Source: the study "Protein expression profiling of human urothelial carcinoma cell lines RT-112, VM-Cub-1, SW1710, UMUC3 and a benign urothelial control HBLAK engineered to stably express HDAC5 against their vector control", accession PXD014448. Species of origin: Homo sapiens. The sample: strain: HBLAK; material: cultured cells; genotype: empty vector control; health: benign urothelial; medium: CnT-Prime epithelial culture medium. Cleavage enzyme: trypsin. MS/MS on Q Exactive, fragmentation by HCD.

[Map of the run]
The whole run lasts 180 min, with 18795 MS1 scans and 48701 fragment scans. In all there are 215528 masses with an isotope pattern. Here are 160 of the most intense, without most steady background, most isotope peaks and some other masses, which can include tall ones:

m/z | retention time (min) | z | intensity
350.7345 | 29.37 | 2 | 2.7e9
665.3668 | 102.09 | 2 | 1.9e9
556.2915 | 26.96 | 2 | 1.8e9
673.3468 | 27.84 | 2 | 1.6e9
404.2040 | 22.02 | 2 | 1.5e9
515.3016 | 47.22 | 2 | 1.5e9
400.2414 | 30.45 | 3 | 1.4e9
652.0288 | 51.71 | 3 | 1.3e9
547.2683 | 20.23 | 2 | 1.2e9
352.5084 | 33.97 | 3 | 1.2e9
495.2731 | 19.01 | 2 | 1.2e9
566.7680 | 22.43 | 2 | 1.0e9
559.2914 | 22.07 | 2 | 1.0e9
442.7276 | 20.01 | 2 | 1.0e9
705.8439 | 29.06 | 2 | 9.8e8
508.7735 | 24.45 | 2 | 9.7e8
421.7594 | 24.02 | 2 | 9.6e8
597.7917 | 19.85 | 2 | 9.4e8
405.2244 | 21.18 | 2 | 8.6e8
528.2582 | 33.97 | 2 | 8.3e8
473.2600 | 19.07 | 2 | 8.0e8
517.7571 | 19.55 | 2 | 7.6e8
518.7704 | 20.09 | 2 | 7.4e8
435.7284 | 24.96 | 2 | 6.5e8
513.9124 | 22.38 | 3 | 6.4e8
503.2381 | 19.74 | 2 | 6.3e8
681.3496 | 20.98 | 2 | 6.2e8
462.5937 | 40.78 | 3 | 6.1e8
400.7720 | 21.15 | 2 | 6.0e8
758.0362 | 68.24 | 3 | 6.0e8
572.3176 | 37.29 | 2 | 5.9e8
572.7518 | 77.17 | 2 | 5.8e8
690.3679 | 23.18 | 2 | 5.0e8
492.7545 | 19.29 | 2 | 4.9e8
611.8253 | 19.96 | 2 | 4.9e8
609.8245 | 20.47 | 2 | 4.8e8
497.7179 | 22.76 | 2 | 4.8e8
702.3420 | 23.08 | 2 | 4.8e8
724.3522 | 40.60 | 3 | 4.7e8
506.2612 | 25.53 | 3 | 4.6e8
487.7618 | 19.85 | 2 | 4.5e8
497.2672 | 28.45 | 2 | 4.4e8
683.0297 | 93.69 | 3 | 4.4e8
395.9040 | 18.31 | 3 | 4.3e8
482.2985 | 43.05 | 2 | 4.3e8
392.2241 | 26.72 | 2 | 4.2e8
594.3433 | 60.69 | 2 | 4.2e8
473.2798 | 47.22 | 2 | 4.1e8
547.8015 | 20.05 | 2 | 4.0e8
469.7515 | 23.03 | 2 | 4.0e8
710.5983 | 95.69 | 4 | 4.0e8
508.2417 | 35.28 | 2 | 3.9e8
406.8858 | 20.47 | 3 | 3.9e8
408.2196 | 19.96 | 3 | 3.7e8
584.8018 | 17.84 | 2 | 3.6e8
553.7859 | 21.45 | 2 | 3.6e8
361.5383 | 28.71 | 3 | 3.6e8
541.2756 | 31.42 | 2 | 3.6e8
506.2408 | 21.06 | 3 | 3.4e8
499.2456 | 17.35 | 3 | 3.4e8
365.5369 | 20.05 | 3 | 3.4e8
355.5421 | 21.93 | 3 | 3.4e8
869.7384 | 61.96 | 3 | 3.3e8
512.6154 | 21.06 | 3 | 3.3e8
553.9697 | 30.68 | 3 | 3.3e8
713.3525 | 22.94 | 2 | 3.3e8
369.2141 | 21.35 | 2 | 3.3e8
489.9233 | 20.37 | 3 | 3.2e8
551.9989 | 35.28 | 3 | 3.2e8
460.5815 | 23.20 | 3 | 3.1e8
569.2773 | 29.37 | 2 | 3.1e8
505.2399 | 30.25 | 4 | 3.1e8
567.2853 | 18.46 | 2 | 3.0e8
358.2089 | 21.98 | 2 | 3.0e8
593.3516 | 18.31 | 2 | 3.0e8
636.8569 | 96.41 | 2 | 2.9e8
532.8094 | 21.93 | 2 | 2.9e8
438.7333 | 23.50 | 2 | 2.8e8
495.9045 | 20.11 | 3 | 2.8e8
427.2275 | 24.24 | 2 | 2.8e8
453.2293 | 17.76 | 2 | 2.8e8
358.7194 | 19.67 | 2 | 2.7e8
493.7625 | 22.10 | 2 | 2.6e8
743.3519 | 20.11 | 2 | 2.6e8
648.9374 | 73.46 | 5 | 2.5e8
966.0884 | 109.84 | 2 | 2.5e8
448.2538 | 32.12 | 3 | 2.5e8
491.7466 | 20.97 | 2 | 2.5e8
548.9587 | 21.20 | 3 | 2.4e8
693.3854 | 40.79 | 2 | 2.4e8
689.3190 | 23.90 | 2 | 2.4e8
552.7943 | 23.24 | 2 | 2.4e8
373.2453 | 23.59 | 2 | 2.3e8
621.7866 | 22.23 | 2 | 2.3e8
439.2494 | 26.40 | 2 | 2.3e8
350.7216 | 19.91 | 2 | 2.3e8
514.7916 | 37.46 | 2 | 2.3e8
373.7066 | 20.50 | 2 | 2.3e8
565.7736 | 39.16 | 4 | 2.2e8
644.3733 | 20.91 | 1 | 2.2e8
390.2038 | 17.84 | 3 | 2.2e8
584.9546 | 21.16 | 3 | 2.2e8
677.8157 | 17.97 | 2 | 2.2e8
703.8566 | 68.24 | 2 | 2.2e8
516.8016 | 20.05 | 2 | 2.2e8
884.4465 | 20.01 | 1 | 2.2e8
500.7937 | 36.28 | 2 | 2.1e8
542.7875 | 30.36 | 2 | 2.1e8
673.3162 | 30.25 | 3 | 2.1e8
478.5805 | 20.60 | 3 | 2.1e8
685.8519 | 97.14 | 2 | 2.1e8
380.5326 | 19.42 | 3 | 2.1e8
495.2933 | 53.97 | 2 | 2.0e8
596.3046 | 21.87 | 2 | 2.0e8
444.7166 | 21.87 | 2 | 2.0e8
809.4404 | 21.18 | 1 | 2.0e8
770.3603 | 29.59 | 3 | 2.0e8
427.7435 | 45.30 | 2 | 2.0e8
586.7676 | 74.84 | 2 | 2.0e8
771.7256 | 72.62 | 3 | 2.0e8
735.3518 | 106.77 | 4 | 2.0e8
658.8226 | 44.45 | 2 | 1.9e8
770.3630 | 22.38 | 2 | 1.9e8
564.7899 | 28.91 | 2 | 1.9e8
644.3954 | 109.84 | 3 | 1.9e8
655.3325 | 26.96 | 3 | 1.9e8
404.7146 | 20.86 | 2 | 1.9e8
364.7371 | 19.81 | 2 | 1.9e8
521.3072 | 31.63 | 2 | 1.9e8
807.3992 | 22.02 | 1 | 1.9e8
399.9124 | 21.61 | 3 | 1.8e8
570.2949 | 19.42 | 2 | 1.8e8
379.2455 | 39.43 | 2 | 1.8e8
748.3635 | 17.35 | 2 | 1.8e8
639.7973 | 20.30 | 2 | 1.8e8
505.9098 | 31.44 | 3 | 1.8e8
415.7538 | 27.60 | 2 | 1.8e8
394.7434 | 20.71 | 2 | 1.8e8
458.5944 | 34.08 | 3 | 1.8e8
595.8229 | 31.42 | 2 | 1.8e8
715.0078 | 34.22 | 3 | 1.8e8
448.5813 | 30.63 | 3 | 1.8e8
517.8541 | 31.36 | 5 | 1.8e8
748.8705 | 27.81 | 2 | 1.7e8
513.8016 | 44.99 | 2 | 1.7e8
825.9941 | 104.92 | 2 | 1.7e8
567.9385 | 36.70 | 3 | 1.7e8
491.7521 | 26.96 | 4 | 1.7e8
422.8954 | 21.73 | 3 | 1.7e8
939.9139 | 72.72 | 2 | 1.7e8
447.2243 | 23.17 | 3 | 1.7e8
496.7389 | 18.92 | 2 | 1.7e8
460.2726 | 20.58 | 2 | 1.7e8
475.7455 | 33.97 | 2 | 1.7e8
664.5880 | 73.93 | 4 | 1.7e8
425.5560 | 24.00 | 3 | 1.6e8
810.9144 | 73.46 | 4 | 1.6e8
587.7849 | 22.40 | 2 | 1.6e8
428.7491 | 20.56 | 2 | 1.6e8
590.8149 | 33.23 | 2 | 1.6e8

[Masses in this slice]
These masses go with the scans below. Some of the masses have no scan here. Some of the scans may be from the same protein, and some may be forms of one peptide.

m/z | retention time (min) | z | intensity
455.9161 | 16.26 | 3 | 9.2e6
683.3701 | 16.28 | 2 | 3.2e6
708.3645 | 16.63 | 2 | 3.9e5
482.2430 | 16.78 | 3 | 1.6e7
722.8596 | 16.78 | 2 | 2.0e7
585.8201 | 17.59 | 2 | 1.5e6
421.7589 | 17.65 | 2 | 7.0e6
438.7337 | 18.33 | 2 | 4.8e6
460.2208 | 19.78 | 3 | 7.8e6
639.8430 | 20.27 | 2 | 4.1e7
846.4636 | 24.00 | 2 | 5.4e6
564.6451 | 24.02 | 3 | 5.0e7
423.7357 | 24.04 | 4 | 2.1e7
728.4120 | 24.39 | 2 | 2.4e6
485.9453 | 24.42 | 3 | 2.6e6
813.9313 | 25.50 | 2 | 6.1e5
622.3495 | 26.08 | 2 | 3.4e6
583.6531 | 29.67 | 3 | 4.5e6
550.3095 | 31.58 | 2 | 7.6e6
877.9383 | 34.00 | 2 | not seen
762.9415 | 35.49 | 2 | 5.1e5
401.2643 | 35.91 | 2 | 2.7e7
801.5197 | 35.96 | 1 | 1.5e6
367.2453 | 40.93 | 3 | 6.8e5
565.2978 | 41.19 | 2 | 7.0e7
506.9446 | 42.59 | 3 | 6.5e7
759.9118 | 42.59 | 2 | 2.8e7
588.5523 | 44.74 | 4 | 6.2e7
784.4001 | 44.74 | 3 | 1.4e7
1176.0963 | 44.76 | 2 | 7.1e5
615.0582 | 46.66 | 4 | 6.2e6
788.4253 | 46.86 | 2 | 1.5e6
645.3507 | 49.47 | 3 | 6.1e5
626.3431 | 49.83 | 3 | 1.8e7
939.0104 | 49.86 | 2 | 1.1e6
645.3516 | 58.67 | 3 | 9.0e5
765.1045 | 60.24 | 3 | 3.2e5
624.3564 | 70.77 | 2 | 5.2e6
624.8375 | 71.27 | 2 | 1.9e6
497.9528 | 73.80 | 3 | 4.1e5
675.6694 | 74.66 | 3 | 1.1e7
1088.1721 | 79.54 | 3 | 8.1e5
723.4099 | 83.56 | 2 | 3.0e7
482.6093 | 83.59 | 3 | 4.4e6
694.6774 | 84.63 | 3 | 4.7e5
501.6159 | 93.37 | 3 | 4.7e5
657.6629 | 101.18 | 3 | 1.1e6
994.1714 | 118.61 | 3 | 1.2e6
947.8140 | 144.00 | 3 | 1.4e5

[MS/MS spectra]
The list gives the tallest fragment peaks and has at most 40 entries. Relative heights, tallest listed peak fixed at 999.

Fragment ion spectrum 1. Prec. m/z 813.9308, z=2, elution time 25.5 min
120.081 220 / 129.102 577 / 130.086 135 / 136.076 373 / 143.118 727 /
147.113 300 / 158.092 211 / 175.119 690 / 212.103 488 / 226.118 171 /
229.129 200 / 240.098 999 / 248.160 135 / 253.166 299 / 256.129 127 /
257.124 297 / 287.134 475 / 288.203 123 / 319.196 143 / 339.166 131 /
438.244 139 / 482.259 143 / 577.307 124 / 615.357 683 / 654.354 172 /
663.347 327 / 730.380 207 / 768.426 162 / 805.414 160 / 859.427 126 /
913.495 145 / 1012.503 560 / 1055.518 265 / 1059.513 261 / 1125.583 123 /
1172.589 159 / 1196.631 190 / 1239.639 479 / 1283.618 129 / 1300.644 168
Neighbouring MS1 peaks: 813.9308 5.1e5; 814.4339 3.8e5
Ions assigned: a1 at 143.118, y1-NH3 at 158.092, y1 at 175.119, internal QQ-CO at 229.129, internal QQ at 257.124, b3-NH3 at 438.244, y5 at 615.357, y6 at 730.380, b6 at 768.426, precursor-NH3 2+ at 805.414, y7 at 859.427, b8 at 1012.503, y9 at 1059.513, b9 at 1125.583, y10 at 1172.589, b10 at 1196.631, y11-NH3 at 1283.618, y11 at 1300.644
Assignment: [+57.0215]-LRQLAEEDLAQQR
Probability correct: 65%
Could also be: -

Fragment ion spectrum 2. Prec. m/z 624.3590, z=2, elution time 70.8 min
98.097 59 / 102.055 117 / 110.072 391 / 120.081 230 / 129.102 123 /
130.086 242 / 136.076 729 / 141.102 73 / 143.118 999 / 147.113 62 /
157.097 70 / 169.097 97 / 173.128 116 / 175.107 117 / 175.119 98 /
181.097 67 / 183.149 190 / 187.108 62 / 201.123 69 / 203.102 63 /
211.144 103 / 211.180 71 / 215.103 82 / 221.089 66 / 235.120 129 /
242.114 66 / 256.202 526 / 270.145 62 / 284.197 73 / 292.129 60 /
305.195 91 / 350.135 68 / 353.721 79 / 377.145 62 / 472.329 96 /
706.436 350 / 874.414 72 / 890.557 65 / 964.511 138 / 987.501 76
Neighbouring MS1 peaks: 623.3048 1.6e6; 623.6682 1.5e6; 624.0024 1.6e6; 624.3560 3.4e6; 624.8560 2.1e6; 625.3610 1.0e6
Ions assigned: F immonium at 120.081, y1-H2O at 129.102, y1-NH3 at 130.086, a1 at 143.118, y1 at 147.113, a2 at 256.202, b2 at 284.197, internal FND at 377.145, y8 at 964.511
Assignment: [+57.0215]-LLFNDVQTLK
Probability correct: 25%
Could also be: -

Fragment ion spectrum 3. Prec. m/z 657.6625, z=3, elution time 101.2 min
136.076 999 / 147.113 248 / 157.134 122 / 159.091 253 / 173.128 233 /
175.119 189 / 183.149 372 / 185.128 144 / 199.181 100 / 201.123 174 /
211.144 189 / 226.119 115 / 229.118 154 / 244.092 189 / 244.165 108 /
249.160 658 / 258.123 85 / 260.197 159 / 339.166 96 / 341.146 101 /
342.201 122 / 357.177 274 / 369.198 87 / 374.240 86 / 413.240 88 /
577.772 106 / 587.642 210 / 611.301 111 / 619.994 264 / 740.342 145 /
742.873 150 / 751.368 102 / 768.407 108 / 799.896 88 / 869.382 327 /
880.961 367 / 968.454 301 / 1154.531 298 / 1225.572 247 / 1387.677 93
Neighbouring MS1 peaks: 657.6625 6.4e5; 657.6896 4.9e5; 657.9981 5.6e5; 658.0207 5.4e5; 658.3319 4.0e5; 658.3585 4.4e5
Ions assigned: Y immonium at 136.076, internal LA-CO at 157.134, W immonium at 159.091, y1 at 175.119, internal LA at 185.128, internal DL-CO at 201.123, internal DL at 229.118, internal QD at 244.092, a2 at 249.160, internal AW at 258.123, internal DLL at 342.201, internal LQD at 357.177, y2 at 369.198, internal DLLA at 413.240, y8 2+ at 577.772, y4 at 611.301, y5 at 740.342, y6 at 869.382, y7 at 968.454, y8 at 1154.531, y9 at 1225.572
Assignment: YLQDLLAWVEENQH[+57.0215]R
Probability correct: 90%
Could also be: -

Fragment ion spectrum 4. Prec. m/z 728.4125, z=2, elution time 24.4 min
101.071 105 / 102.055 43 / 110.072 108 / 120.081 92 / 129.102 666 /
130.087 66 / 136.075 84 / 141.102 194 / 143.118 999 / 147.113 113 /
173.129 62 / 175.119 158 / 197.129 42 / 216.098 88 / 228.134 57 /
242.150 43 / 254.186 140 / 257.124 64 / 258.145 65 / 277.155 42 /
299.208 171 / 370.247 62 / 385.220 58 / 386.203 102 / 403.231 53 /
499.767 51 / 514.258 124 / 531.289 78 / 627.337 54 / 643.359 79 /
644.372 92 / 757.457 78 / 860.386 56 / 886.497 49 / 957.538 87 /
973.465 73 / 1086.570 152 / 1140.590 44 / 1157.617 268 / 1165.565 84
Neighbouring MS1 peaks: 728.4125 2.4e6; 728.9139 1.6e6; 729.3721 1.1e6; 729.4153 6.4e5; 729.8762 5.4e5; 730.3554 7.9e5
Ions assigned: Q immonium at 101.071, E immonium at 102.055, y1-H2O at 129.102, y1-NH3 at 130.087, a1 at 143.118, y1 at 147.113, internal LQ at 242.150, internal QQ at 257.124, y2-NH3 at 258.145, b2 at 299.208, b3 at 370.247, y3-H2O at 385.220, y3-NH3 at 386.203, y3 at 403.231, y4-NH3 at 514.258, y4 at 531.289, y11 2+ at 643.359, y5 at 644.372, y6 at 757.457, y7 at 886.497, y8 at 957.538, y9 at 1086.570, y10-NH3 at 1140.590, y10 at 1157.617
Assignment: [+57.0215]-LKAEAELLQQQK
Probability correct: 85%
Could also be: -

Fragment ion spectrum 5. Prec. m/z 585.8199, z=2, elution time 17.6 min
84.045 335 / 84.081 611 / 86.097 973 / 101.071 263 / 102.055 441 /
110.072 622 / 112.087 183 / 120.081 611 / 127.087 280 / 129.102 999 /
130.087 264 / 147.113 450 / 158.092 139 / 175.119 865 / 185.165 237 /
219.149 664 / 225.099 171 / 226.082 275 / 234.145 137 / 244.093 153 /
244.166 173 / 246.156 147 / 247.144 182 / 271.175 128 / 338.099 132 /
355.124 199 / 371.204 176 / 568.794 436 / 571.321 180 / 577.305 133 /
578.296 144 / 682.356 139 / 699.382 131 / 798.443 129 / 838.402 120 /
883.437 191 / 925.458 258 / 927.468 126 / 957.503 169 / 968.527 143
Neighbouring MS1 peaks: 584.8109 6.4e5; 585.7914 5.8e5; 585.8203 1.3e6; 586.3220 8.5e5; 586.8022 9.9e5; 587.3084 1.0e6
Ions assigned: E-H2O immonium at 84.045, L/I immonium at 86.097, Q immonium at 101.071, E immonium at 102.055, R-NH3 immonium at 112.087, y1-NH3 at 158.092, y1 at 175.119, y2-NH3 at 271.175, y7-NH3 2+ at 371.204, precursor-NH3 2+ at 577.305, b8 at 883.437, y9 at 957.503
Assignment: [+57.0215]-RAQAEQAALR
Probability correct: 35%
Could also be: GRRNQSVEPK (30%)
More than one sequence is compatible with the scan.

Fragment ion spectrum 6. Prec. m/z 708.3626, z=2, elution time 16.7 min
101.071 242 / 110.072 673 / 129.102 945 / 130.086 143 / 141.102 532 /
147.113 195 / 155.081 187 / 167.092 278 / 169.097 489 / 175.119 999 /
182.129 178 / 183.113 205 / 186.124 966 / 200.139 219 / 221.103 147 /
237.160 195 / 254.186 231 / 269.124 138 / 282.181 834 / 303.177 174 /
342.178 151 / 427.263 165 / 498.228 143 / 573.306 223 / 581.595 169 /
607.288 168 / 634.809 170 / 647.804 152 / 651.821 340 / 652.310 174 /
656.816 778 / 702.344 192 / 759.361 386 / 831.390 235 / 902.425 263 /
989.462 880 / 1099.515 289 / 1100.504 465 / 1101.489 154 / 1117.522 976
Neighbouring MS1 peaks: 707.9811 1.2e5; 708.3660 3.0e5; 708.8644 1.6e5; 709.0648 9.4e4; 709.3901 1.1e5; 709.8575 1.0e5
Ions assigned: Q immonium at 101.071, y1 at 175.119, b2-NH3 at 282.181, b3 at 427.263, y5 at 573.306, y11 2+ at 651.821, y6 at 702.344, y7 at 831.390, y8 at 902.425, y9 at 989.462, y10-H2O at 1099.515, y10-NH3 at 1100.504, y10 at 1117.522
Assignment: LK[+57.0215]QSAEEQAQAR
Probability correct: 65%
Could also be: [+57.0215]-LKQSAEEQAQAR (20%)
Too few site-determining ions to place the modification firmly.

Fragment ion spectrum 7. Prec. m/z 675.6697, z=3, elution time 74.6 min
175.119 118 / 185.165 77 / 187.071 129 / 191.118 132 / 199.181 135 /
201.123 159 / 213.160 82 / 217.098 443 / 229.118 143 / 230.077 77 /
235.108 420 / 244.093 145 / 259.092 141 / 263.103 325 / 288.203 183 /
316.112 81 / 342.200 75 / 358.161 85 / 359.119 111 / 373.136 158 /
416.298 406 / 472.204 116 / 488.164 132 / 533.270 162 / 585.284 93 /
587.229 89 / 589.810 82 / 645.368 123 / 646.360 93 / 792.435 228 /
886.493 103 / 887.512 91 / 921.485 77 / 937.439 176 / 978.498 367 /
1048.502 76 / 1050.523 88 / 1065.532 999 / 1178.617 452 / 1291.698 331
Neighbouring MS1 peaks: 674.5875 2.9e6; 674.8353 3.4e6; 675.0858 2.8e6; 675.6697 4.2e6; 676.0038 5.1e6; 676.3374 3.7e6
Ions assigned: internal VL-CO at 185.165, internal GE at 187.071, internal IS at 201.123, internal VL at 213.160, internal EV at 229.118, internal ND at 230.077, a2 at 235.108, internal GGE at 244.093, internal EE at 259.092, b2 at 263.103, internal GEE at 316.112, internal EVL at 342.200, internal EEV at 358.161, internal DGGE at 359.119, internal GGEE at 373.136, y3 at 416.298, y9 2+ at 533.270, y10 2+ at 589.810, y5 at 645.368, y11 2+ at 646.360, y6 at 792.435, y7 at 921.485, y8 at 978.498, y9-NH3 at 1048.502, y9 at 1065.532, y10 at 1178.617, y11 at 1291.698
Assignment: FDGGEEVLISGEFNDLRK
Probability correct: 99%
Could also be: -

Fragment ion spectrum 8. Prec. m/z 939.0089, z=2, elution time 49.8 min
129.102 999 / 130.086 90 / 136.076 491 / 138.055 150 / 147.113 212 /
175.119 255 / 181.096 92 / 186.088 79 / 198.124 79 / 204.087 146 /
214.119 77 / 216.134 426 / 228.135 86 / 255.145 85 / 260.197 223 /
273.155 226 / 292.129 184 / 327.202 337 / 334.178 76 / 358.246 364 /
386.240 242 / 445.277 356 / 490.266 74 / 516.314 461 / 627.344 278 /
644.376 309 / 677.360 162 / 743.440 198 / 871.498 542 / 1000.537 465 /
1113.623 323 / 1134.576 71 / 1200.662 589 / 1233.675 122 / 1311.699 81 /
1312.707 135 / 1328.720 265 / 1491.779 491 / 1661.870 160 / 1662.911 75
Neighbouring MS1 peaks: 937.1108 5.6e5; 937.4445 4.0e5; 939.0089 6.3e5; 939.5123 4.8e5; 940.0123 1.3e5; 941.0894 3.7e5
Ions assigned: y1-H2O at 129.102, y1-NH3 at 130.086, Y immonium at 136.076, y1 at 147.113, internal GQ at 186.088, b2-H2O at 198.124, b2 at 216.134, internal VQ at 228.135, b3-H2O at 255.145, y2 at 260.197, b3 at 273.155, internal YQ at 292.129, internal GIY at 334.178, a4 at 358.246, b4 at 386.240, y4 at 445.277, y5 at 516.314, y6-NH3 at 627.344, y6 at 644.376, b6 at 677.360, y7 at 743.440, y9 at 871.498, y10 at 1000.537, y11 at 1113.623, b11 at 1134.576, y12 at 1200.662, y13-NH3 at 1311.699, y13 at 1328.720, y14 at 1491.779, y16 at 1661.870
Assignment: SKGIYQSLEGAVQAGQLK
Probability correct: 99%
Could also be: -

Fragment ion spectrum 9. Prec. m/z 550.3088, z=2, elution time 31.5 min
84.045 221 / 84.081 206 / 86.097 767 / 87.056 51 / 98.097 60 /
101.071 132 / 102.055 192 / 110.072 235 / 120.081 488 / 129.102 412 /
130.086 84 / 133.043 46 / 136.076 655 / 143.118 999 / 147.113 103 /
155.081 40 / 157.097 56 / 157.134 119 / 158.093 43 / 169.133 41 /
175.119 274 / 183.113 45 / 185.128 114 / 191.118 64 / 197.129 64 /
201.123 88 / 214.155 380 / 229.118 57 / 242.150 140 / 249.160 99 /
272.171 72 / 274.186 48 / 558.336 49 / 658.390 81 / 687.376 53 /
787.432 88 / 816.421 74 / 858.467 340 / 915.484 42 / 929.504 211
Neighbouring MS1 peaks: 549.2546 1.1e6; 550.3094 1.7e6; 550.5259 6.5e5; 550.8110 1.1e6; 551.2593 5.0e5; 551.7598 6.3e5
Ions assigned: E-H2O immonium at 84.045, L/I immonium at 86.097, Q immonium at 101.071, E immonium at 102.055, a1 at 143.118, y1-NH3 at 158.093, y1 at 175.119, a2 at 214.155, b2 at 242.150, y5 at 658.390, y6 at 787.432, y7 at 858.467, y8 at 929.504
Assignment: [+57.0215]-LAAEQELIR
Probability correct: 80%
Could also be: -

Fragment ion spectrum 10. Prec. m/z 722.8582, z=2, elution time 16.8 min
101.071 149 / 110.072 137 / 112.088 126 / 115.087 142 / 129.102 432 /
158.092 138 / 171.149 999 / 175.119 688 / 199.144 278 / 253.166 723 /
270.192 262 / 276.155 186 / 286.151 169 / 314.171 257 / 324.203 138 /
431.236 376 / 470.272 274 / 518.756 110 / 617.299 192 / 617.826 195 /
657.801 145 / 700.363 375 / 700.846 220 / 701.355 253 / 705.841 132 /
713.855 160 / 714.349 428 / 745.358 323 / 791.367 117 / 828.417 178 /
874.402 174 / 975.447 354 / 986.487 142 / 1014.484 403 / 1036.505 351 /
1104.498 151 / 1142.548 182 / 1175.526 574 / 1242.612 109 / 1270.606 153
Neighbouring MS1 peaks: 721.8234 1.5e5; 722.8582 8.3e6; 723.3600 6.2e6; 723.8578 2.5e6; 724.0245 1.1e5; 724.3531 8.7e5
Ions assigned: Q immonium at 101.071, R-NH3 immonium at 112.088, y1-NH3 at 158.092, y1 at 175.119, b2-NH3 at 253.166, b2 at 270.192, y2-NH3 at 286.151, b3-NH3 at 324.203, y3 at 431.236, b4 at 470.272, y5 at 617.299, y11-NH3 2+ at 657.801, b6 at 700.363, precursor-H2O 2+ at 713.855, precursor-NH3 2+ at 714.349, y6 at 745.358, b7 at 828.417, y7 at 874.402, y8 at 975.447, a9 at 986.487, b9 at 1014.484, y9 at 1104.498, b10 at 1142.548, y10 at 1175.526, a11 at 1242.612, b11 at 1270.606
Assignment: LRAETEQGEQQR
Probability correct: 99%
Could also be: -

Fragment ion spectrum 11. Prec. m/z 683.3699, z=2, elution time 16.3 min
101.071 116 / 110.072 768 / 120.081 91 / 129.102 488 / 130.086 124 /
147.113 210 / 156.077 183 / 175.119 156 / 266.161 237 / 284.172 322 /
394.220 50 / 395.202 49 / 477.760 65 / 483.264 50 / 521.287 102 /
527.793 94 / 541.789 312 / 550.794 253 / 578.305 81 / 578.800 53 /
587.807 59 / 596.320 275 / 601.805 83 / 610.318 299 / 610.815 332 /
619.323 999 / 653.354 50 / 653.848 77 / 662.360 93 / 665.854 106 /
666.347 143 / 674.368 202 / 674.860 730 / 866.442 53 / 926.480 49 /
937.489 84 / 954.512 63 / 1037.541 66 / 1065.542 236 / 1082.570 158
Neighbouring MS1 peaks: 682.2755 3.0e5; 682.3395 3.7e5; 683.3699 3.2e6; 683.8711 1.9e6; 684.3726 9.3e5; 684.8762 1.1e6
Ions assigned: Q immonium at 101.071, H immonium at 110.072, y1-H2O at 129.102, y1-NH3 at 130.086, y1 at 147.113, y2-H2O at 266.161, y2 at 284.172, y3-H2O at 394.220, y3-NH3 at 395.202, b8 2+ at 477.760, y4 at 483.264, b9 2+ at 541.789, y10-H2O 2+ at 596.320, b10-NH3 2+ at 601.805, b10 2+ at 610.318, b10 2+ iso1 at 610.815, precursor-H2O 2+ at 674.368, precursor-NH3 2+ at 674.860, b7-NH3 at 866.442, b8-NH3 at 937.489, b8 at 954.512, b9-NH3 at 1065.542, b9 at 1082.570
Assignment: RRLEEQAAQHK
Probability correct: 90%
Could also be: -

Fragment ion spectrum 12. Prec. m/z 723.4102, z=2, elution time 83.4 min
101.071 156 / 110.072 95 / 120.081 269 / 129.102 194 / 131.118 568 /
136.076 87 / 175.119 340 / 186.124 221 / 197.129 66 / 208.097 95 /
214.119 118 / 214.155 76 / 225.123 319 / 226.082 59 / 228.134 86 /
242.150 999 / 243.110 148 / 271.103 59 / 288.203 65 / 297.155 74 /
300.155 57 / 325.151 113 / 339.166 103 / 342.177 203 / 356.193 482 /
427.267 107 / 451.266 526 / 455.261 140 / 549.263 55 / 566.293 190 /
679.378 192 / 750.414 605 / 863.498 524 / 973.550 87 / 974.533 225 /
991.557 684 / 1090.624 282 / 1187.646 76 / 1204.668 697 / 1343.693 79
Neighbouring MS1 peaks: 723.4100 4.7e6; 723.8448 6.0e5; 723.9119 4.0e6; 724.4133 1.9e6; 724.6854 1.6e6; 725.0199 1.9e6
Ions assigned: Q immonium at 101.071, Y immonium at 136.076, y1 at 175.119, internal NV-CO at 186.124, internal NV at 214.119, a2 at 214.155, b2-NH3 at 225.123, internal VQ at 228.134, b2 at 242.150, internal QN at 243.110, y2 at 288.203, internal ALD at 300.155, b3-NH3 at 339.166, internal QNV at 342.177, b3 at 356.193, a4 at 427.267, y3 at 451.266, b4 at 455.261, y4-NH3 at 549.263, y4 at 566.293, y5 at 679.378, y6 at 750.414, y7 at 863.498, y8-H2O at 973.550, y8-NH3 at 974.533, y8 at 991.557, y9 at 1090.624, y10-NH3 at 1187.646, y10 at 1204.668
Assignment: LQNVQIALDYLR
Probability correct: 99%
Could also be: -

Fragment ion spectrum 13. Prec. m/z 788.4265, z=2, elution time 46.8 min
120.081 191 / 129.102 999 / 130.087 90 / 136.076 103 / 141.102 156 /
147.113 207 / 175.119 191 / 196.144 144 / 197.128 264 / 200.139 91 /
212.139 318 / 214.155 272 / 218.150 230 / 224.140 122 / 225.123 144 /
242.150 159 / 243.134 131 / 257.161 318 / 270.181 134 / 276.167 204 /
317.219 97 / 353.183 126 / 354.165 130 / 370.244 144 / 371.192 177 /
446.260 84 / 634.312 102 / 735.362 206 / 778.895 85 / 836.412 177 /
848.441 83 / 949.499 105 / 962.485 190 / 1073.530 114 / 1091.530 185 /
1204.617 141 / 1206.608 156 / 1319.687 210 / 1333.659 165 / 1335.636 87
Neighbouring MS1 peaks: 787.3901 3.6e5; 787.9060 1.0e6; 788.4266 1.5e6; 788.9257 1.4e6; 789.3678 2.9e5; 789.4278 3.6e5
Ions assigned: F immonium at 120.081, y1-H2O at 129.102, y1-NH3 at 130.087, y1 at 147.113, y2-H2O at 200.139, y2 at 218.150, b2 at 257.161, y3 at 317.219, internal LEQ-H2O at 353.183, b3 at 370.244, internal LEQ at 371.192, y4 at 446.260, y7 at 836.412, y8 at 949.499, y10 at 1206.608, y11 at 1319.687
Assignment: [+57.0215]-AKLEQLFQDEVAK
Probability correct: 70%
Could also be: -

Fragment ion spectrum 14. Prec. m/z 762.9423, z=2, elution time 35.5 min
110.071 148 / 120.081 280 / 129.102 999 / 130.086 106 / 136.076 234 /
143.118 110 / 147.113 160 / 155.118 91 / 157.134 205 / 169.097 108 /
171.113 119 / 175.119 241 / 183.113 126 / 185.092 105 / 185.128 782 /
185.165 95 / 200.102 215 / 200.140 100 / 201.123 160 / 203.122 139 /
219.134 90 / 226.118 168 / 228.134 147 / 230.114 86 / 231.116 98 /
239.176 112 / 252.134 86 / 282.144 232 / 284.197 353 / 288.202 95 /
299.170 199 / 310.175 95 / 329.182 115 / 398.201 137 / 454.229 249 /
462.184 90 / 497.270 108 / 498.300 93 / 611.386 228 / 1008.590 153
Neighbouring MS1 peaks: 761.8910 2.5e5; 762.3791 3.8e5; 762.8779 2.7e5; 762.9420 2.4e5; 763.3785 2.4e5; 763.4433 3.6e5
Ions assigned: y2-H2O at 201.123, y2 at 219.134, y3-H2O at 329.182, b7 at 611.386, b11 at 1008.590
Assignment: LKAGVAAPATQVAQVT
Probability correct: 60%
Could also be: -

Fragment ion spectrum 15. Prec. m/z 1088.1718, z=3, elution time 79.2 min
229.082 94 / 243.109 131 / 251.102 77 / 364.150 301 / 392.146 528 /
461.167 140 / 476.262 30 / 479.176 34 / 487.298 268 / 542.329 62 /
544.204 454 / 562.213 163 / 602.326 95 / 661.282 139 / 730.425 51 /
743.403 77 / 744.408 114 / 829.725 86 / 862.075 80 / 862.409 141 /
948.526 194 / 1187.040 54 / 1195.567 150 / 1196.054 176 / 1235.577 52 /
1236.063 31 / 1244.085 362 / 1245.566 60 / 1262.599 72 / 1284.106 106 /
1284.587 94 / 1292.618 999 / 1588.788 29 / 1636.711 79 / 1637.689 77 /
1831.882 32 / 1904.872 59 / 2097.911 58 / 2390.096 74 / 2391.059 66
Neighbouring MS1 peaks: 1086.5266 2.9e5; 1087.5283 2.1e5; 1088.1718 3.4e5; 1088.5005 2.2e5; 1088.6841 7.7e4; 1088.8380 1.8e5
Ions assigned: b2 at 229.082, internal AGGG at 243.109, internal YS at 251.102, a3 at 364.150, b3 at 392.146, b4-H2O at 461.167, b4 at 479.176, y4 at 487.298, b5-H2O at 562.213, y5 at 602.326, b6-H2O at 661.282, y6 at 730.425, y8 at 948.526, y28-NH3 2+ at 1187.040, y28 2+ at 1195.567, y29-NH3 2+ at 1235.577, y29 2+ at 1244.085, y30-NH3 2+ at 1284.106, y30 2+ at 1292.618, y28 at 2390.096
Assignment: [+42.0106]-ADYSTVPPPSSGSAGGGGGGGGGGGVNDAFKDALQR
Probability correct: 90%
Could also be: -

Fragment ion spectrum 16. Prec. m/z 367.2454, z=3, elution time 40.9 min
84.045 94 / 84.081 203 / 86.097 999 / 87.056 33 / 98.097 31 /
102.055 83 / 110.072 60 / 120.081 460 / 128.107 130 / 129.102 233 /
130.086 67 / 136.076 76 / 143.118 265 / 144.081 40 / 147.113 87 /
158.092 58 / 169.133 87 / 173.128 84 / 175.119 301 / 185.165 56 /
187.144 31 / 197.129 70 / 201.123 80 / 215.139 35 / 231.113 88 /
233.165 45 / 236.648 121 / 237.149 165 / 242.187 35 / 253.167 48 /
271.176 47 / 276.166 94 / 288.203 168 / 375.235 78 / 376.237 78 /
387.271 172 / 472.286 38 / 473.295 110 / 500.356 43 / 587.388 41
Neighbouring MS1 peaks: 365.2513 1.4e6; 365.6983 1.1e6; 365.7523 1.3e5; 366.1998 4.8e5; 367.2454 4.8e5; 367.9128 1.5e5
Ions assigned: K-NH3 immonium at 84.081, L/I immonium at 86.097, a1 at 143.118, y1-NH3 at 158.092, internal IS-CO at 173.128, y1 at 175.119, internal TI-CO at 187.144, internal TI-H2O at 197.129, internal IS at 201.123, internal TI at 215.139, y2-NH3 at 271.176, y2 at 288.203, y3 at 387.271, y4 at 500.356, y5 at 587.388
Assignment: [+57.0215]-LKTISLVIR
Probability correct: 45%
Could also be: LK[+57.0215]TISLVIR (5%)
Too few site-determining ions to place the modification firmly.

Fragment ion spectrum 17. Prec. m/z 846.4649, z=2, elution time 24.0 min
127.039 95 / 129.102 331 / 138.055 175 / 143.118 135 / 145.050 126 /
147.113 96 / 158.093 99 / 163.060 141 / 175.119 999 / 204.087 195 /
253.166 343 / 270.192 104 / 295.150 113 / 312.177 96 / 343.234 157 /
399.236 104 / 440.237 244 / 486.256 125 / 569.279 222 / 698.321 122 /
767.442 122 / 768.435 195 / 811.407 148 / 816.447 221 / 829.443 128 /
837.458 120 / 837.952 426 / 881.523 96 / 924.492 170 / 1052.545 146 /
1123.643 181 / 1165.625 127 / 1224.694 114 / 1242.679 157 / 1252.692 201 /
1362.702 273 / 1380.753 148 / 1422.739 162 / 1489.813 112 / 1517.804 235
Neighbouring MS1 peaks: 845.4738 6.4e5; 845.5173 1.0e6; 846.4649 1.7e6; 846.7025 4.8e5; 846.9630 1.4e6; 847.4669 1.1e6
Ions assigned: y1-NH3 at 158.093, y1 at 175.119, b2-NH3 at 253.166, b2 at 270.192, y2-NH3 at 295.150, y2 at 312.177, b3 at 399.236, y3 at 440.237, y4 at 569.279, y5 at 698.321, b6 at 768.435, y6 at 811.407, precursor-H2O 2+ at 837.458, precursor-NH3 2+ at 837.952, b7 at 881.523, y7 at 924.492, y8 at 1052.545, b9 at 1123.643, y9 at 1165.625, a10 at 1224.694, b10 at 1252.692, b11 at 1380.753, y11 at 1422.739, a12 at 1489.813, b12 at 1517.804
Assignment: LREQLQLLEEQHR
Probability correct: 99%
Could also be: -

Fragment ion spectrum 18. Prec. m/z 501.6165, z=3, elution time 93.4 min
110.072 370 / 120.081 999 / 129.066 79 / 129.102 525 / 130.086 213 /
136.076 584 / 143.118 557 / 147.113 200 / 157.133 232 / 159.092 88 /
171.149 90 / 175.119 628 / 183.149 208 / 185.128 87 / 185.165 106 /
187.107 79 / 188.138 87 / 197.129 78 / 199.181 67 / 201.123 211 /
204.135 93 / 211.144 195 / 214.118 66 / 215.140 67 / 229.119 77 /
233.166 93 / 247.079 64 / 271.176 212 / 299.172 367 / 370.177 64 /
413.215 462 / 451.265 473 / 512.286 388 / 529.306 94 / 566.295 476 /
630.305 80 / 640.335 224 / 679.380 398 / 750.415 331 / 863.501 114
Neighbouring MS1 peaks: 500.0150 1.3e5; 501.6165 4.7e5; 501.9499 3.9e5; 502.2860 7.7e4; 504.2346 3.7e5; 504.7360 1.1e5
Compared with scan 12, the neutral mass is about 57.02 Da heavier. The peaks in common include that scan's y1, y3, y4, y5, y6 and y7. Shifted by that mass: that scan's b2 to 299.172, b3 to 413.215, b4 to 512.286.
Ions assigned: Y immonium at 136.076, a1 at 143.118, internal IA-CO at 157.133, y1 at 175.119, internal IA at 185.128, internal LD-CO at 201.123, internal NV at 214.118, internal LD at 229.119, a2 at 271.176, b2 at 299.172, b3 at 413.215, y3 at 451.265, b4 at 512.286, y4 at 566.295, b5 at 640.335, y5 at 679.380, y6 at 750.415, y7 at 863.501
Assignment: [+57.0215]-LQNVQIALDYLR
Probability correct: 75%
Could also be: -

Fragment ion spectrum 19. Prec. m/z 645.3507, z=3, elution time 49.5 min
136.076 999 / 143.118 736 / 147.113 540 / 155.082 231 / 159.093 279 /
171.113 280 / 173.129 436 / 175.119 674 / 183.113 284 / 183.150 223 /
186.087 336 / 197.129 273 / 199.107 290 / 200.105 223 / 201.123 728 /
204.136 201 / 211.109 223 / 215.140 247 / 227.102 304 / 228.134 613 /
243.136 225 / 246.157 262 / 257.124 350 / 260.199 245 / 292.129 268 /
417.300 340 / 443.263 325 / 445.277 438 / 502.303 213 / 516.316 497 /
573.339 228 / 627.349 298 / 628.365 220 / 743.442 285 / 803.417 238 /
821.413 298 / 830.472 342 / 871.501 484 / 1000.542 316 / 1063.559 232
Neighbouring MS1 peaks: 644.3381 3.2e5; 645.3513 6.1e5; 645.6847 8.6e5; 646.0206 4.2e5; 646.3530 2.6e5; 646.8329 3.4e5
Against scan 8, the neutral mass is about 57.03 Da heavier. Shared peaks include that scan's y1, y2, y4, y5, y7, y9 and y10. Shifted by that mass: scan 8's b4 to 443.263.
Ions assigned: Y immonium at 136.076, y1 at 147.113, internal GAV at 228.134, internal QAG at 257.124, y2 at 260.199, b4 at 443.263, y4 at 445.277, y5 at 516.316, y6-NH3 at 627.349, y7 at 743.442, b7 at 821.413, y9 at 871.501, y10 at 1000.542
Assignment: [+57.0215]-SKGIYQSLEGAVQAGQLK
Probability correct: 50%
Could also be: SK[+57.0215]GIYQSLEGAVQAGQLK (15%)
Too few site-determining ions to place the modification firmly.

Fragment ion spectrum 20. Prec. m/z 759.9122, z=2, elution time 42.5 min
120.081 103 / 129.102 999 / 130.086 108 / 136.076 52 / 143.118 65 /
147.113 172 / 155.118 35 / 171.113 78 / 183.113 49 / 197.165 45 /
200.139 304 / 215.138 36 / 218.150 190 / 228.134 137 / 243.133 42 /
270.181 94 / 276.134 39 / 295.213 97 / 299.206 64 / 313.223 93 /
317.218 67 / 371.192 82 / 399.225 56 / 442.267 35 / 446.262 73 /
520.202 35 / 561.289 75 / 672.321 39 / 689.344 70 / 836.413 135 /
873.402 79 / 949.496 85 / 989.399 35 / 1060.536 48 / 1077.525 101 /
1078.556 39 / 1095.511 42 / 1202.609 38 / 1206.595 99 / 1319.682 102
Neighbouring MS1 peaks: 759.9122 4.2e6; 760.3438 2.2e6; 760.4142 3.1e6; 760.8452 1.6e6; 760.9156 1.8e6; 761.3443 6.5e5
Ions assigned: F immonium at 120.081, y1-H2O at 129.102, y1-NH3 at 130.086, internal VA-CO at 143.118, y1 at 147.113, internal VA at 171.113, b2-NH3 at 183.113, b2 at 200.139, internal LE-CO at 215.138, y2 at 218.150, internal LE at 243.133, internal FQ at 276.134, b3-H2O at 295.213, y3-H2O at 299.206, b3 at 313.223, y3 at 317.218, internal LEQ at 371.192, b4 at 442.267, y4 at 446.262, internal FQDE at 520.202, y5 at 561.289, y6-NH3 at 672.321, y6 at 689.344, y7 at 836.413, y8 at 949.496, y9-NH3 at 1060.536, b10 at 1202.609, y10 at 1206.595, y11 at 1319.682
Assignment: AKLEQLFQDEVAK
Probability correct: 99%
Could also be: -

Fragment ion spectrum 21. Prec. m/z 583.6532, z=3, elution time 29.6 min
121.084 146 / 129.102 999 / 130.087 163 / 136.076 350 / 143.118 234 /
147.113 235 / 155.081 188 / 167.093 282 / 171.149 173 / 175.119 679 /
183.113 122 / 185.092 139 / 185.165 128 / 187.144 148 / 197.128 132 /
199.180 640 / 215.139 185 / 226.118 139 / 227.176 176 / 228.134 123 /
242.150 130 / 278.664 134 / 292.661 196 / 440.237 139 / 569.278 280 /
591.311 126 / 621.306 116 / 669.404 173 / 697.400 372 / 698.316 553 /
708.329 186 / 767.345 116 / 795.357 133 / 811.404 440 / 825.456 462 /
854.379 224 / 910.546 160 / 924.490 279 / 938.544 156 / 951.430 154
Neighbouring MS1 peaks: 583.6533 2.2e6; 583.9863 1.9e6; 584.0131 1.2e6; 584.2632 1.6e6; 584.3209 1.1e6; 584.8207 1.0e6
Compared with scan 17, the neutral mass is about 57.02 Da heavier. Shared peaks include that scan's y1, y3, y4, y5, y6 and y7. Moved by the same mass: that scan's b6 to 825.456, b7 to 938.544.
Ions assigned: a1 at 143.118, y1 at 175.119, b4 2+ at 292.661, y3 at 440.237, y4 at 569.278, a5 at 669.404, b5 at 697.400, y5 at 698.316, y6 at 811.404, b6 at 825.456, a7 at 910.546, y7 at 924.490, b7 at 938.544
Assignment: [+57.0215]-LREQLQLLEEQHR
Probability correct: 55%
Could also be: -

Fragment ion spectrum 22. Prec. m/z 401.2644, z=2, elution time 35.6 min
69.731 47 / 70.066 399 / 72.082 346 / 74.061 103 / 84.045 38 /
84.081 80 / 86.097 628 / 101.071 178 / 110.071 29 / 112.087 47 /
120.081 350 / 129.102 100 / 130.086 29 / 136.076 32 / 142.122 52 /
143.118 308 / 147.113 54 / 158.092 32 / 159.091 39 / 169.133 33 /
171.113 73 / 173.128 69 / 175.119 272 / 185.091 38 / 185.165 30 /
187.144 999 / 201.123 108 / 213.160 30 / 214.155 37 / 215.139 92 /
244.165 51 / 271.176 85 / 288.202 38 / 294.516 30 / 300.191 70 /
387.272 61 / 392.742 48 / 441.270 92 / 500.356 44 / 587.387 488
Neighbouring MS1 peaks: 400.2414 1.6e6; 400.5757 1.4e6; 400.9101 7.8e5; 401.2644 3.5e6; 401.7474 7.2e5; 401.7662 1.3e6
Ions assigned: V immonium at 72.082, a1 at 74.061, L/I immonium at 86.097, R-NH3 immonium at 112.087, y1-NH3 at 158.092, internal IS-CO at 173.128, y1 at 175.119, internal LV-CO at 185.165, a2 at 187.144, internal IS at 201.123, internal LV at 213.160, b2 at 215.139, y2-NH3 at 271.176, y2 at 288.202, internal SLV at 300.191, y3 at 387.272, y4 at 500.356, y5 at 587.387
Assignment: TISLVIR
Probability correct: 99%
Could also be: -

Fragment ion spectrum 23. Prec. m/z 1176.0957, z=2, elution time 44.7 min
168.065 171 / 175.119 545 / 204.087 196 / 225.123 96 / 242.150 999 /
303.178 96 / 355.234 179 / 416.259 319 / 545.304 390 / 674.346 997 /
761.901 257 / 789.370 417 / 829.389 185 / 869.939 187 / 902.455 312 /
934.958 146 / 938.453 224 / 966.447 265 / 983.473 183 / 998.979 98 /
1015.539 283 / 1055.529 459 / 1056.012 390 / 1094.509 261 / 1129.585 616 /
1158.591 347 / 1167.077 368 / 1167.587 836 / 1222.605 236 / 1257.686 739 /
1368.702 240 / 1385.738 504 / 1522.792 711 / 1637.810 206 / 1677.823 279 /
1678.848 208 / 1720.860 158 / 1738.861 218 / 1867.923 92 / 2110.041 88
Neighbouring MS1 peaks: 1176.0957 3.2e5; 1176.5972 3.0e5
Ions assigned: y1 at 175.119, b2-NH3 at 225.123, b2 at 242.150, y2 at 303.178, b3 at 355.234, y3 at 416.259, y4 at 545.304, y5 at 674.346, y12 2+ at 761.901, y6 at 789.370, b7 at 829.389, y14 2+ at 869.939, y7 at 902.455, a8 at 938.453, b8 at 966.447, y16 2+ at 998.979, y8 at 1015.539, y17 2+ at 1055.529, b9 at 1094.509, y9 at 1129.585, precursor-H2O 2+ at 1167.077, precursor-NH3 2+ at 1167.587, b10 at 1222.605, y10 at 1257.686, y11-NH3 at 1368.702, y11 at 1385.738, y12 at 1522.792, y13 at 1637.810, b14 at 1677.823, y14-H2O at 1720.860, y14 at 1738.861, y15 at 1867.923, y17 at 2110.041
Assignment: LQLEETDHQKNLLDEELQR
Probability correct: 99%
Could also be: -

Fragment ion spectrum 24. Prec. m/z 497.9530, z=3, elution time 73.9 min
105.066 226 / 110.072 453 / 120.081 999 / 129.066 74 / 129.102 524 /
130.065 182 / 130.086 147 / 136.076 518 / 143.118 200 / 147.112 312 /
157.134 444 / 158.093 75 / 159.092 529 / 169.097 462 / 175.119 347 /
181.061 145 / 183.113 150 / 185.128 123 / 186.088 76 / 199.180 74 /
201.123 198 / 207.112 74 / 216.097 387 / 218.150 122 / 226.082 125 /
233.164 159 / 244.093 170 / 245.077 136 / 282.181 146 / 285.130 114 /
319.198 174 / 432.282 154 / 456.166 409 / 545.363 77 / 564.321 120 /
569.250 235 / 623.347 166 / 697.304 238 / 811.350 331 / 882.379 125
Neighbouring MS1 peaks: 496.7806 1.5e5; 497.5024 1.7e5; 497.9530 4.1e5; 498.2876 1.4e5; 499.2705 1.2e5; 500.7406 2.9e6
Ions assigned: F immonium at 120.081, y1-H2O at 129.102, y1-NH3 at 130.086, y1 at 147.112, y2-NH3 at 201.123, a2 at 216.097, y2 at 218.150, b2-H2O at 226.082, b2 at 244.093, y3 at 319.198, y4 at 432.282, y5 at 545.363
Assignment: [+57.0215]-GESKDLLFILTAK
Probability correct: 70%
Could also be: -

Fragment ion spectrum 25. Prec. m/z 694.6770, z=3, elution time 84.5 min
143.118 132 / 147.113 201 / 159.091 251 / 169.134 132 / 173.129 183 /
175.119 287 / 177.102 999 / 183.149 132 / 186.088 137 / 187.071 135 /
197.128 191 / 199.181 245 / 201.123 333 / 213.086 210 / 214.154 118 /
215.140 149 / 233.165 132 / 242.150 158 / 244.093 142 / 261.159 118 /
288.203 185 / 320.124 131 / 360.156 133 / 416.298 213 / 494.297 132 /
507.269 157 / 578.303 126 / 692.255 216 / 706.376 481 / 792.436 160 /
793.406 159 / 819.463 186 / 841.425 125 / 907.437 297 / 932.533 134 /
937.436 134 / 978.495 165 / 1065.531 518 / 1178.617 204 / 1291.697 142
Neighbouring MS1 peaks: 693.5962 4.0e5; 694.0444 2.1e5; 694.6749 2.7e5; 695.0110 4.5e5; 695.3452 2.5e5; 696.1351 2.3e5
Relative to scan 7, this peptide measures about 57.02 Da heavier. Shared peaks include scan 7's y3, y6, y8, y9, y10 and y11. Moved by the same mass: that scan's b2 to 320.124.
Ions assigned: y1 at 147.113, a1 at 177.102, internal GGE at 244.093, b2 at 320.124, y3 at 416.298, b6 at 692.255, y6 at 792.436, y8 at 978.495, y9 at 1065.531, y10 at 1178.617, y11 at 1291.697
Assignment: [+57.0215]-FDGGEEVLISGEFNDLRK
Probability correct: 75%
Could also be: -

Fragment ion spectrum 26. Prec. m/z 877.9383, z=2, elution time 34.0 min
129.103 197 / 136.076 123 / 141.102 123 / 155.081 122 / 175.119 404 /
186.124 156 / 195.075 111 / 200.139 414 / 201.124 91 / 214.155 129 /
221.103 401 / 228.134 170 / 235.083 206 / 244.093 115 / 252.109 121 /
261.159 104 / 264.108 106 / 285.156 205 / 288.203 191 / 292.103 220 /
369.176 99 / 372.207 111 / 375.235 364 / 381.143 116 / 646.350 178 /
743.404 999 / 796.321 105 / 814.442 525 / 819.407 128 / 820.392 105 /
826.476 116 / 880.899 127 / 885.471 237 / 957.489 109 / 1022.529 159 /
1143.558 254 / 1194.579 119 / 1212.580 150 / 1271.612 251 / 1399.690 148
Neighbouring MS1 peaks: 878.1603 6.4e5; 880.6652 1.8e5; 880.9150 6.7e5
Ions assigned: y1 at 175.119, a2 at 200.139, b2 at 228.134, b3 at 285.156, y9 at 957.489, y11 at 1143.558, y13 at 1271.612, y15 at 1399.690
Assignment: [+57.0215]-GLGAGAGAGEESPATSLPR
Probability correct: 40%
Could also be: -

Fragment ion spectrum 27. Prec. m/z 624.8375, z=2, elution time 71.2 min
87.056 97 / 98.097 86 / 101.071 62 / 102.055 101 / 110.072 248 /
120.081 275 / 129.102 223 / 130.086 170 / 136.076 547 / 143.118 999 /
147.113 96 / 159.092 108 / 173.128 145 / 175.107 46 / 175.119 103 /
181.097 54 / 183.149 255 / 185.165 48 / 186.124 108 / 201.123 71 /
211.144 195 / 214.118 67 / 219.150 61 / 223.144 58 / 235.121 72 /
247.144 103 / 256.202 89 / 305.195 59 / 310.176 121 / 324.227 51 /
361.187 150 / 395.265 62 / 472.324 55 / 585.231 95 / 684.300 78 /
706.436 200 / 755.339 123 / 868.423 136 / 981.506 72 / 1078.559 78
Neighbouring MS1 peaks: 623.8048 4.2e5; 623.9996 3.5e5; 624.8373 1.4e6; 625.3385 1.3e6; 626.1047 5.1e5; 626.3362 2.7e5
Ions assigned: y1-H2O at 129.102, y1-NH3 at 130.086, Y immonium at 136.076, a1 at 143.118, y1 at 147.113, internal PL-CO at 183.149, internal PL at 211.144, y2 at 310.176, internal PLL at 324.227, internal PLLA at 395.265, y4 at 585.231, y5 at 684.300, y6 at 755.339, y7 at 868.423, y8 at 981.506, y9 at 1078.559
Assignment: [+57.0215]-LPLLAVC[+57.0215]DYK
Probability correct: 90%
Could also be: -

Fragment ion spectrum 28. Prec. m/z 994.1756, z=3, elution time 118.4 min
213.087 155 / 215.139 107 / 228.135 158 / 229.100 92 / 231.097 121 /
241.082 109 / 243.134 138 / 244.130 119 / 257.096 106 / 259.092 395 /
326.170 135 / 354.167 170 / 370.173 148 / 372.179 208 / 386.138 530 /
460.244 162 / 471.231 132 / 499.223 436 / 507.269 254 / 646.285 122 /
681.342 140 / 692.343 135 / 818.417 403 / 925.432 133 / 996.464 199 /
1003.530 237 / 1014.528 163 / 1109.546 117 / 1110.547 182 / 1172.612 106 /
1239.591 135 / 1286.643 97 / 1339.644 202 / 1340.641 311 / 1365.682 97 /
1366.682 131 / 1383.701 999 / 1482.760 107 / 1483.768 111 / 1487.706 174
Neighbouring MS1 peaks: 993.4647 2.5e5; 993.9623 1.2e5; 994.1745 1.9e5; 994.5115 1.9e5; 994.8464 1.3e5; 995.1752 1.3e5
Ions assigned: nothing assigned
Assignment: unknown

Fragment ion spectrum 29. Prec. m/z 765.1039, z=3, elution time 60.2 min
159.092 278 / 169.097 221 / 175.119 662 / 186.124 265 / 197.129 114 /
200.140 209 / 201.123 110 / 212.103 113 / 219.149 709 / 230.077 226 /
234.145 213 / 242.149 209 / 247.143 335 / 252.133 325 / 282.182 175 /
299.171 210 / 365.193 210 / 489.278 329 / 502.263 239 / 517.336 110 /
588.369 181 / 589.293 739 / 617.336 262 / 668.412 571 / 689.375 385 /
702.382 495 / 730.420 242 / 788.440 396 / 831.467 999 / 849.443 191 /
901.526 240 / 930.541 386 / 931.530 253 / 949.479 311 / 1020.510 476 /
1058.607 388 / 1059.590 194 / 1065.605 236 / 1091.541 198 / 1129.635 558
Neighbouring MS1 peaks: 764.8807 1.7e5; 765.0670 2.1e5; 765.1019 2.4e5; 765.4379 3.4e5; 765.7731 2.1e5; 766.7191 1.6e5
Ions assigned: y1 at 175.119, internal VAA at 242.149, b2-NH3 at 282.182, internal QVA at 299.171, y4 at 489.278, y5 at 617.336, b7 at 668.412, y6 at 730.420, y7 at 831.467, y8 at 930.541, y9 at 1058.607, b11 at 1065.605, y10 at 1129.635
Assignment: [+57.0215]-LKAGVAAPATQVAQVTLQSVQR
Probability correct: 25%
Could also be: LK[+57.0215]AGVAAPATQVAQVTLQSVQR (10%)
Too few site-determining ions to place the modification firmly.

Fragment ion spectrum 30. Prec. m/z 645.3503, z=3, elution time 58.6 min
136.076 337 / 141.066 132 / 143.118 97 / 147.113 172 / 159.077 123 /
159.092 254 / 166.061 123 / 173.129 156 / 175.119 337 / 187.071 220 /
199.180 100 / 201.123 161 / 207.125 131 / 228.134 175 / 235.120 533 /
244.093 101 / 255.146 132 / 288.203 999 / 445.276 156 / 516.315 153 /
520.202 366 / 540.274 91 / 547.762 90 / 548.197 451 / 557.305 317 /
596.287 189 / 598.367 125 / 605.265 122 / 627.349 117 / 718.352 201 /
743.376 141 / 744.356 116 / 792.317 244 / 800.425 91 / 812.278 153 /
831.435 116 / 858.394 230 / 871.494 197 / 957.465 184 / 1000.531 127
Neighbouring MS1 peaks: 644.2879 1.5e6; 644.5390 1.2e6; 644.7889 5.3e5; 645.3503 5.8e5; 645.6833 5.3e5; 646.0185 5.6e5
Ions assigned: Y immonium at 136.076, y1 at 147.113, b2-H2O at 255.146, y4 at 445.276, y5 at 516.315, y6-NH3 at 627.349, y16 2+ at 831.435, y9 at 871.494, y10 at 1000.531
Assignment: [+57.0215]-SKGIYQSLEGAVQAGQLK
Probability correct: 20%
Could also be: SK[+57.0215]GIYQSLEGAVQAGQLK (5%)
Too few site-determining ions to place the modification firmly.

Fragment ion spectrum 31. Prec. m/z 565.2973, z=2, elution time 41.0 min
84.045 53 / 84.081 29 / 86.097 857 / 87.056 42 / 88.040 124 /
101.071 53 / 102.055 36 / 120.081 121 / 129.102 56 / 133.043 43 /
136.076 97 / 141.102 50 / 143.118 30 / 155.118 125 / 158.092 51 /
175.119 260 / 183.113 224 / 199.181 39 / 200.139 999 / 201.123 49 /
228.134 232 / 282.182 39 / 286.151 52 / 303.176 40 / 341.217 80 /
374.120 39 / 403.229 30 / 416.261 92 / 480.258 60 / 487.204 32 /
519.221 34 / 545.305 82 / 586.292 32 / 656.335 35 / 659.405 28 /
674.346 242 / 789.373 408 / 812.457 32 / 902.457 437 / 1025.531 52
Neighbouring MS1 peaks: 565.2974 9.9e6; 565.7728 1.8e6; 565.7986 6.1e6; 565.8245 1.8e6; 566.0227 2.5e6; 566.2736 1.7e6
Compared with scan 23, the neutral mass is about 1221.60 Da lighter. Recurring here: that scan's y1, y2, y3, y4, y5, y6 and y7.
Ions assigned: E-H2O immonium at 84.045, L/I immonium at 86.097, a1 at 87.056, D immonium at 88.040, Q immonium at 101.071, E immonium at 102.055, y1-NH3 at 158.092, y1 at 175.119, a2 at 200.139, b2 at 228.134, y2-NH3 at 286.151, y2 at 303.176, b3 at 341.217, internal DEE at 374.120, y3 at 416.261, internal LDEE at 487.204, y4 at 545.305, y5-H2O at 656.335, y5 at 674.346, y6 at 789.373, y7 at 902.457
Assignment: NLLDEELQR
Probability correct: 99%
Could also be: -

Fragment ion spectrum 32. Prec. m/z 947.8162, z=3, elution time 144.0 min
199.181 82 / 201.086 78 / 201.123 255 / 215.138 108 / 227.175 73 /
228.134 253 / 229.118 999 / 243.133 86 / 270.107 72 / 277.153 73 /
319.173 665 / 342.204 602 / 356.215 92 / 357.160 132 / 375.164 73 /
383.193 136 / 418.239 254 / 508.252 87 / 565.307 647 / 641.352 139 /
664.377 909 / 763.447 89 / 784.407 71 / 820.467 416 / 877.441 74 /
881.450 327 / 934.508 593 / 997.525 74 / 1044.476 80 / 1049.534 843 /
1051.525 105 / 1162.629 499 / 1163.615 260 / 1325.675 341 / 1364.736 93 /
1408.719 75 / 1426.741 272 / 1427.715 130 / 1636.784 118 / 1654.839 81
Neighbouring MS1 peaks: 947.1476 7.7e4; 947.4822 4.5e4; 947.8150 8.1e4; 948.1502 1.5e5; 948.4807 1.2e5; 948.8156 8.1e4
Ions assigned: internal LL-CO at 199.181, internal AE at 201.086, a2 at 201.123, internal LT at 215.138, internal LL at 227.175, b2 at 229.118, internal EL at 243.133, internal YL at 277.153, y3 at 319.173, b3 at 342.204, internal ELL at 356.215, y4 at 418.239, y5 at 565.307, b6 at 641.352, y6 at 664.377, y7 at 763.447, y8 at 820.467, y9 at 934.508, y10 at 1049.534, y11 at 1162.629, y12 at 1325.675, y13-H2O at 1408.719, y13 at 1426.741
Assignment: VELLGETSIAEC[+57.0215]LTYLDNGVVFVGSR
Probability correct: 99%
Could also be: -

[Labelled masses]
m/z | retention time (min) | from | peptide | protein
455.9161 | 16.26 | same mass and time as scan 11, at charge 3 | RRLEEQAAQHK | PLEC
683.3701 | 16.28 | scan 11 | RRLEEQAAQHK | PLEC
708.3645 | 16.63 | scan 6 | LK[+57.0215]QSAEEQAQAR (site uncertain) | PLEC
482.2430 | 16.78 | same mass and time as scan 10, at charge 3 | LRAETEQGEQQR | PLEC
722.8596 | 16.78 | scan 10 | LRAETEQGEQQR | PLEC
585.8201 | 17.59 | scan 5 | [+57.0215]-RAQAEQAALR (only a guess) | PLEC, if the peptide is right
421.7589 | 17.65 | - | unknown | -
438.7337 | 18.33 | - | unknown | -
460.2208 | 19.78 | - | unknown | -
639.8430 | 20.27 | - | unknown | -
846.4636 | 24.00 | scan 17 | LREQLQLLEEQHR | PLEC
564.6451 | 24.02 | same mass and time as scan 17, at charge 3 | LREQLQLLEEQHR | PLEC
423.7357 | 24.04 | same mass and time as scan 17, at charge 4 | LREQLQLLEEQHR | PLEC
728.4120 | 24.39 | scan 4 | [+57.0215]-LKAEAELLQQQK | PLEC
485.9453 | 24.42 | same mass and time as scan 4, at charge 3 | [+57.0215]-LKAEAELLQQQK | PLEC
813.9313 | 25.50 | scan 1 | [+57.0215]-LRQLAEEDLAQQR (uncertain) | PLEC, if the peptide is right
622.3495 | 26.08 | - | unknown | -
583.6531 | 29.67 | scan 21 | [+57.0215]-LREQLQLLEEQHR (uncertain) | PLEC, if the peptide is right
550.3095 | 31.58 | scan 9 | [+57.0215]-LAAEQELIR (uncertain) | PLEC, if the peptide is right
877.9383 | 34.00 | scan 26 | [+57.0215]-GLGAGAGAGEESPATSLPR (only a guess) | PGRMC2, if the peptide is right
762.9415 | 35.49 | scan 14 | LKAGVAAPATQVAQVT (uncertain) | PLEC, if the peptide is right
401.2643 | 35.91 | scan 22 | TISLVIR | PLEC
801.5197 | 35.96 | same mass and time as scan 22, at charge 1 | TISLVIR | PLEC
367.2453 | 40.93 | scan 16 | [+57.0215]-LKTISLVIR (only a guess) | PLEC, if the peptide is right
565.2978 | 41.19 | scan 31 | NLLDEELQR | PLEC
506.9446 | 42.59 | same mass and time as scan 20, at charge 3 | AKLEQLFQDEVAK | PLEC
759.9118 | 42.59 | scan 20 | AKLEQLFQDEVAK | PLEC
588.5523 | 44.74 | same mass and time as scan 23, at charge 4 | LQLEETDHQKNLLDEELQR | PLEC
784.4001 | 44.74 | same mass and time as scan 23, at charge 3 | LQLEETDHQKNLLDEELQR | PLEC
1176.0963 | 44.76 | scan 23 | LQLEETDHQKNLLDEELQR | PLEC
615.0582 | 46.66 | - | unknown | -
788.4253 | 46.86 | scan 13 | [+57.0215]-AKLEQLFQDEVAK (uncertain) | PLEC, if the peptide is right
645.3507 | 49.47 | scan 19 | [+57.0215]-SKGIYQSLEGAVQAGQLK (uncertain) | PLEC, if the peptide is right
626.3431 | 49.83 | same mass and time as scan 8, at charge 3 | SKGIYQSLEGAVQAGQLK | PLEC
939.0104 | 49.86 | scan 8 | SKGIYQSLEGAVQAGQLK | PLEC
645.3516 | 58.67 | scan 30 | [+57.0215]-SKGIYQSLEGAVQAGQLK (only a guess) | PLEC, if the peptide is right
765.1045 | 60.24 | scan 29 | [+57.0215]-LKAGVAAPATQVAQVTLQSVQR (only a guess) | PLEC, if the peptide is right
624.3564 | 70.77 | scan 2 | [+57.0215]-LLFNDVQTLK (only a guess) | PLEC, if the peptide is right
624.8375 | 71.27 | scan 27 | [+57.0215]-LPLLAVC[+57.0215]DYK | PLEC
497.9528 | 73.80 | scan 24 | [+57.0215]-GESKDLLFILTAK (uncertain) | DDB1, if the peptide is right
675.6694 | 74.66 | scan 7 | FDGGEEVLISGEFNDLRK | DECR1
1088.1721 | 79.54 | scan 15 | [+42.0106]-ADYSTVPPPSSGSAGGGGGGGGGGGVNDAFKDALQR | FUBP1
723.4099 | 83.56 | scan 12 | LQNVQIALDYLR | PLEC
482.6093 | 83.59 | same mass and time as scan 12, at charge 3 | LQNVQIALDYLR | PLEC
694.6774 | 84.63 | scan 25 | [+57.0215]-FDGGEEVLISGEFNDLRK (uncertain) | DECR1, if the peptide is right
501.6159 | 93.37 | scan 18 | [+57.0215]-LQNVQIALDYLR (uncertain) | PLEC, if the peptide is right
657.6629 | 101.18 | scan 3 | YLQDLLAWVEENQH[+57.0215]R | PLEC
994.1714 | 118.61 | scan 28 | unknown | -
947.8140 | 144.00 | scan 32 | VELLGETSIAEC[+57.0215]LTYLDNGVVFVGSR | DDB1

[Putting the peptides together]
- Scans 3, 4, 6, 8, 10, 11, 12, 17, 20, 22, 23, 27 and 31: 13 peptides of Plectin (PLEC, Q15149). These scans cover residues 237-248, 476-493, 661-675, 944-953, 1227-1233, 1855-1866, 2015-2025, 2254-2265, 2330-2348, 2462-2473, 2651-2663 and 2731-2743 of its 4684 residues. Scans 1, 2, 5, 9, 13, 14, 16, 18, 19, 21, 29 and 30 may belong here too.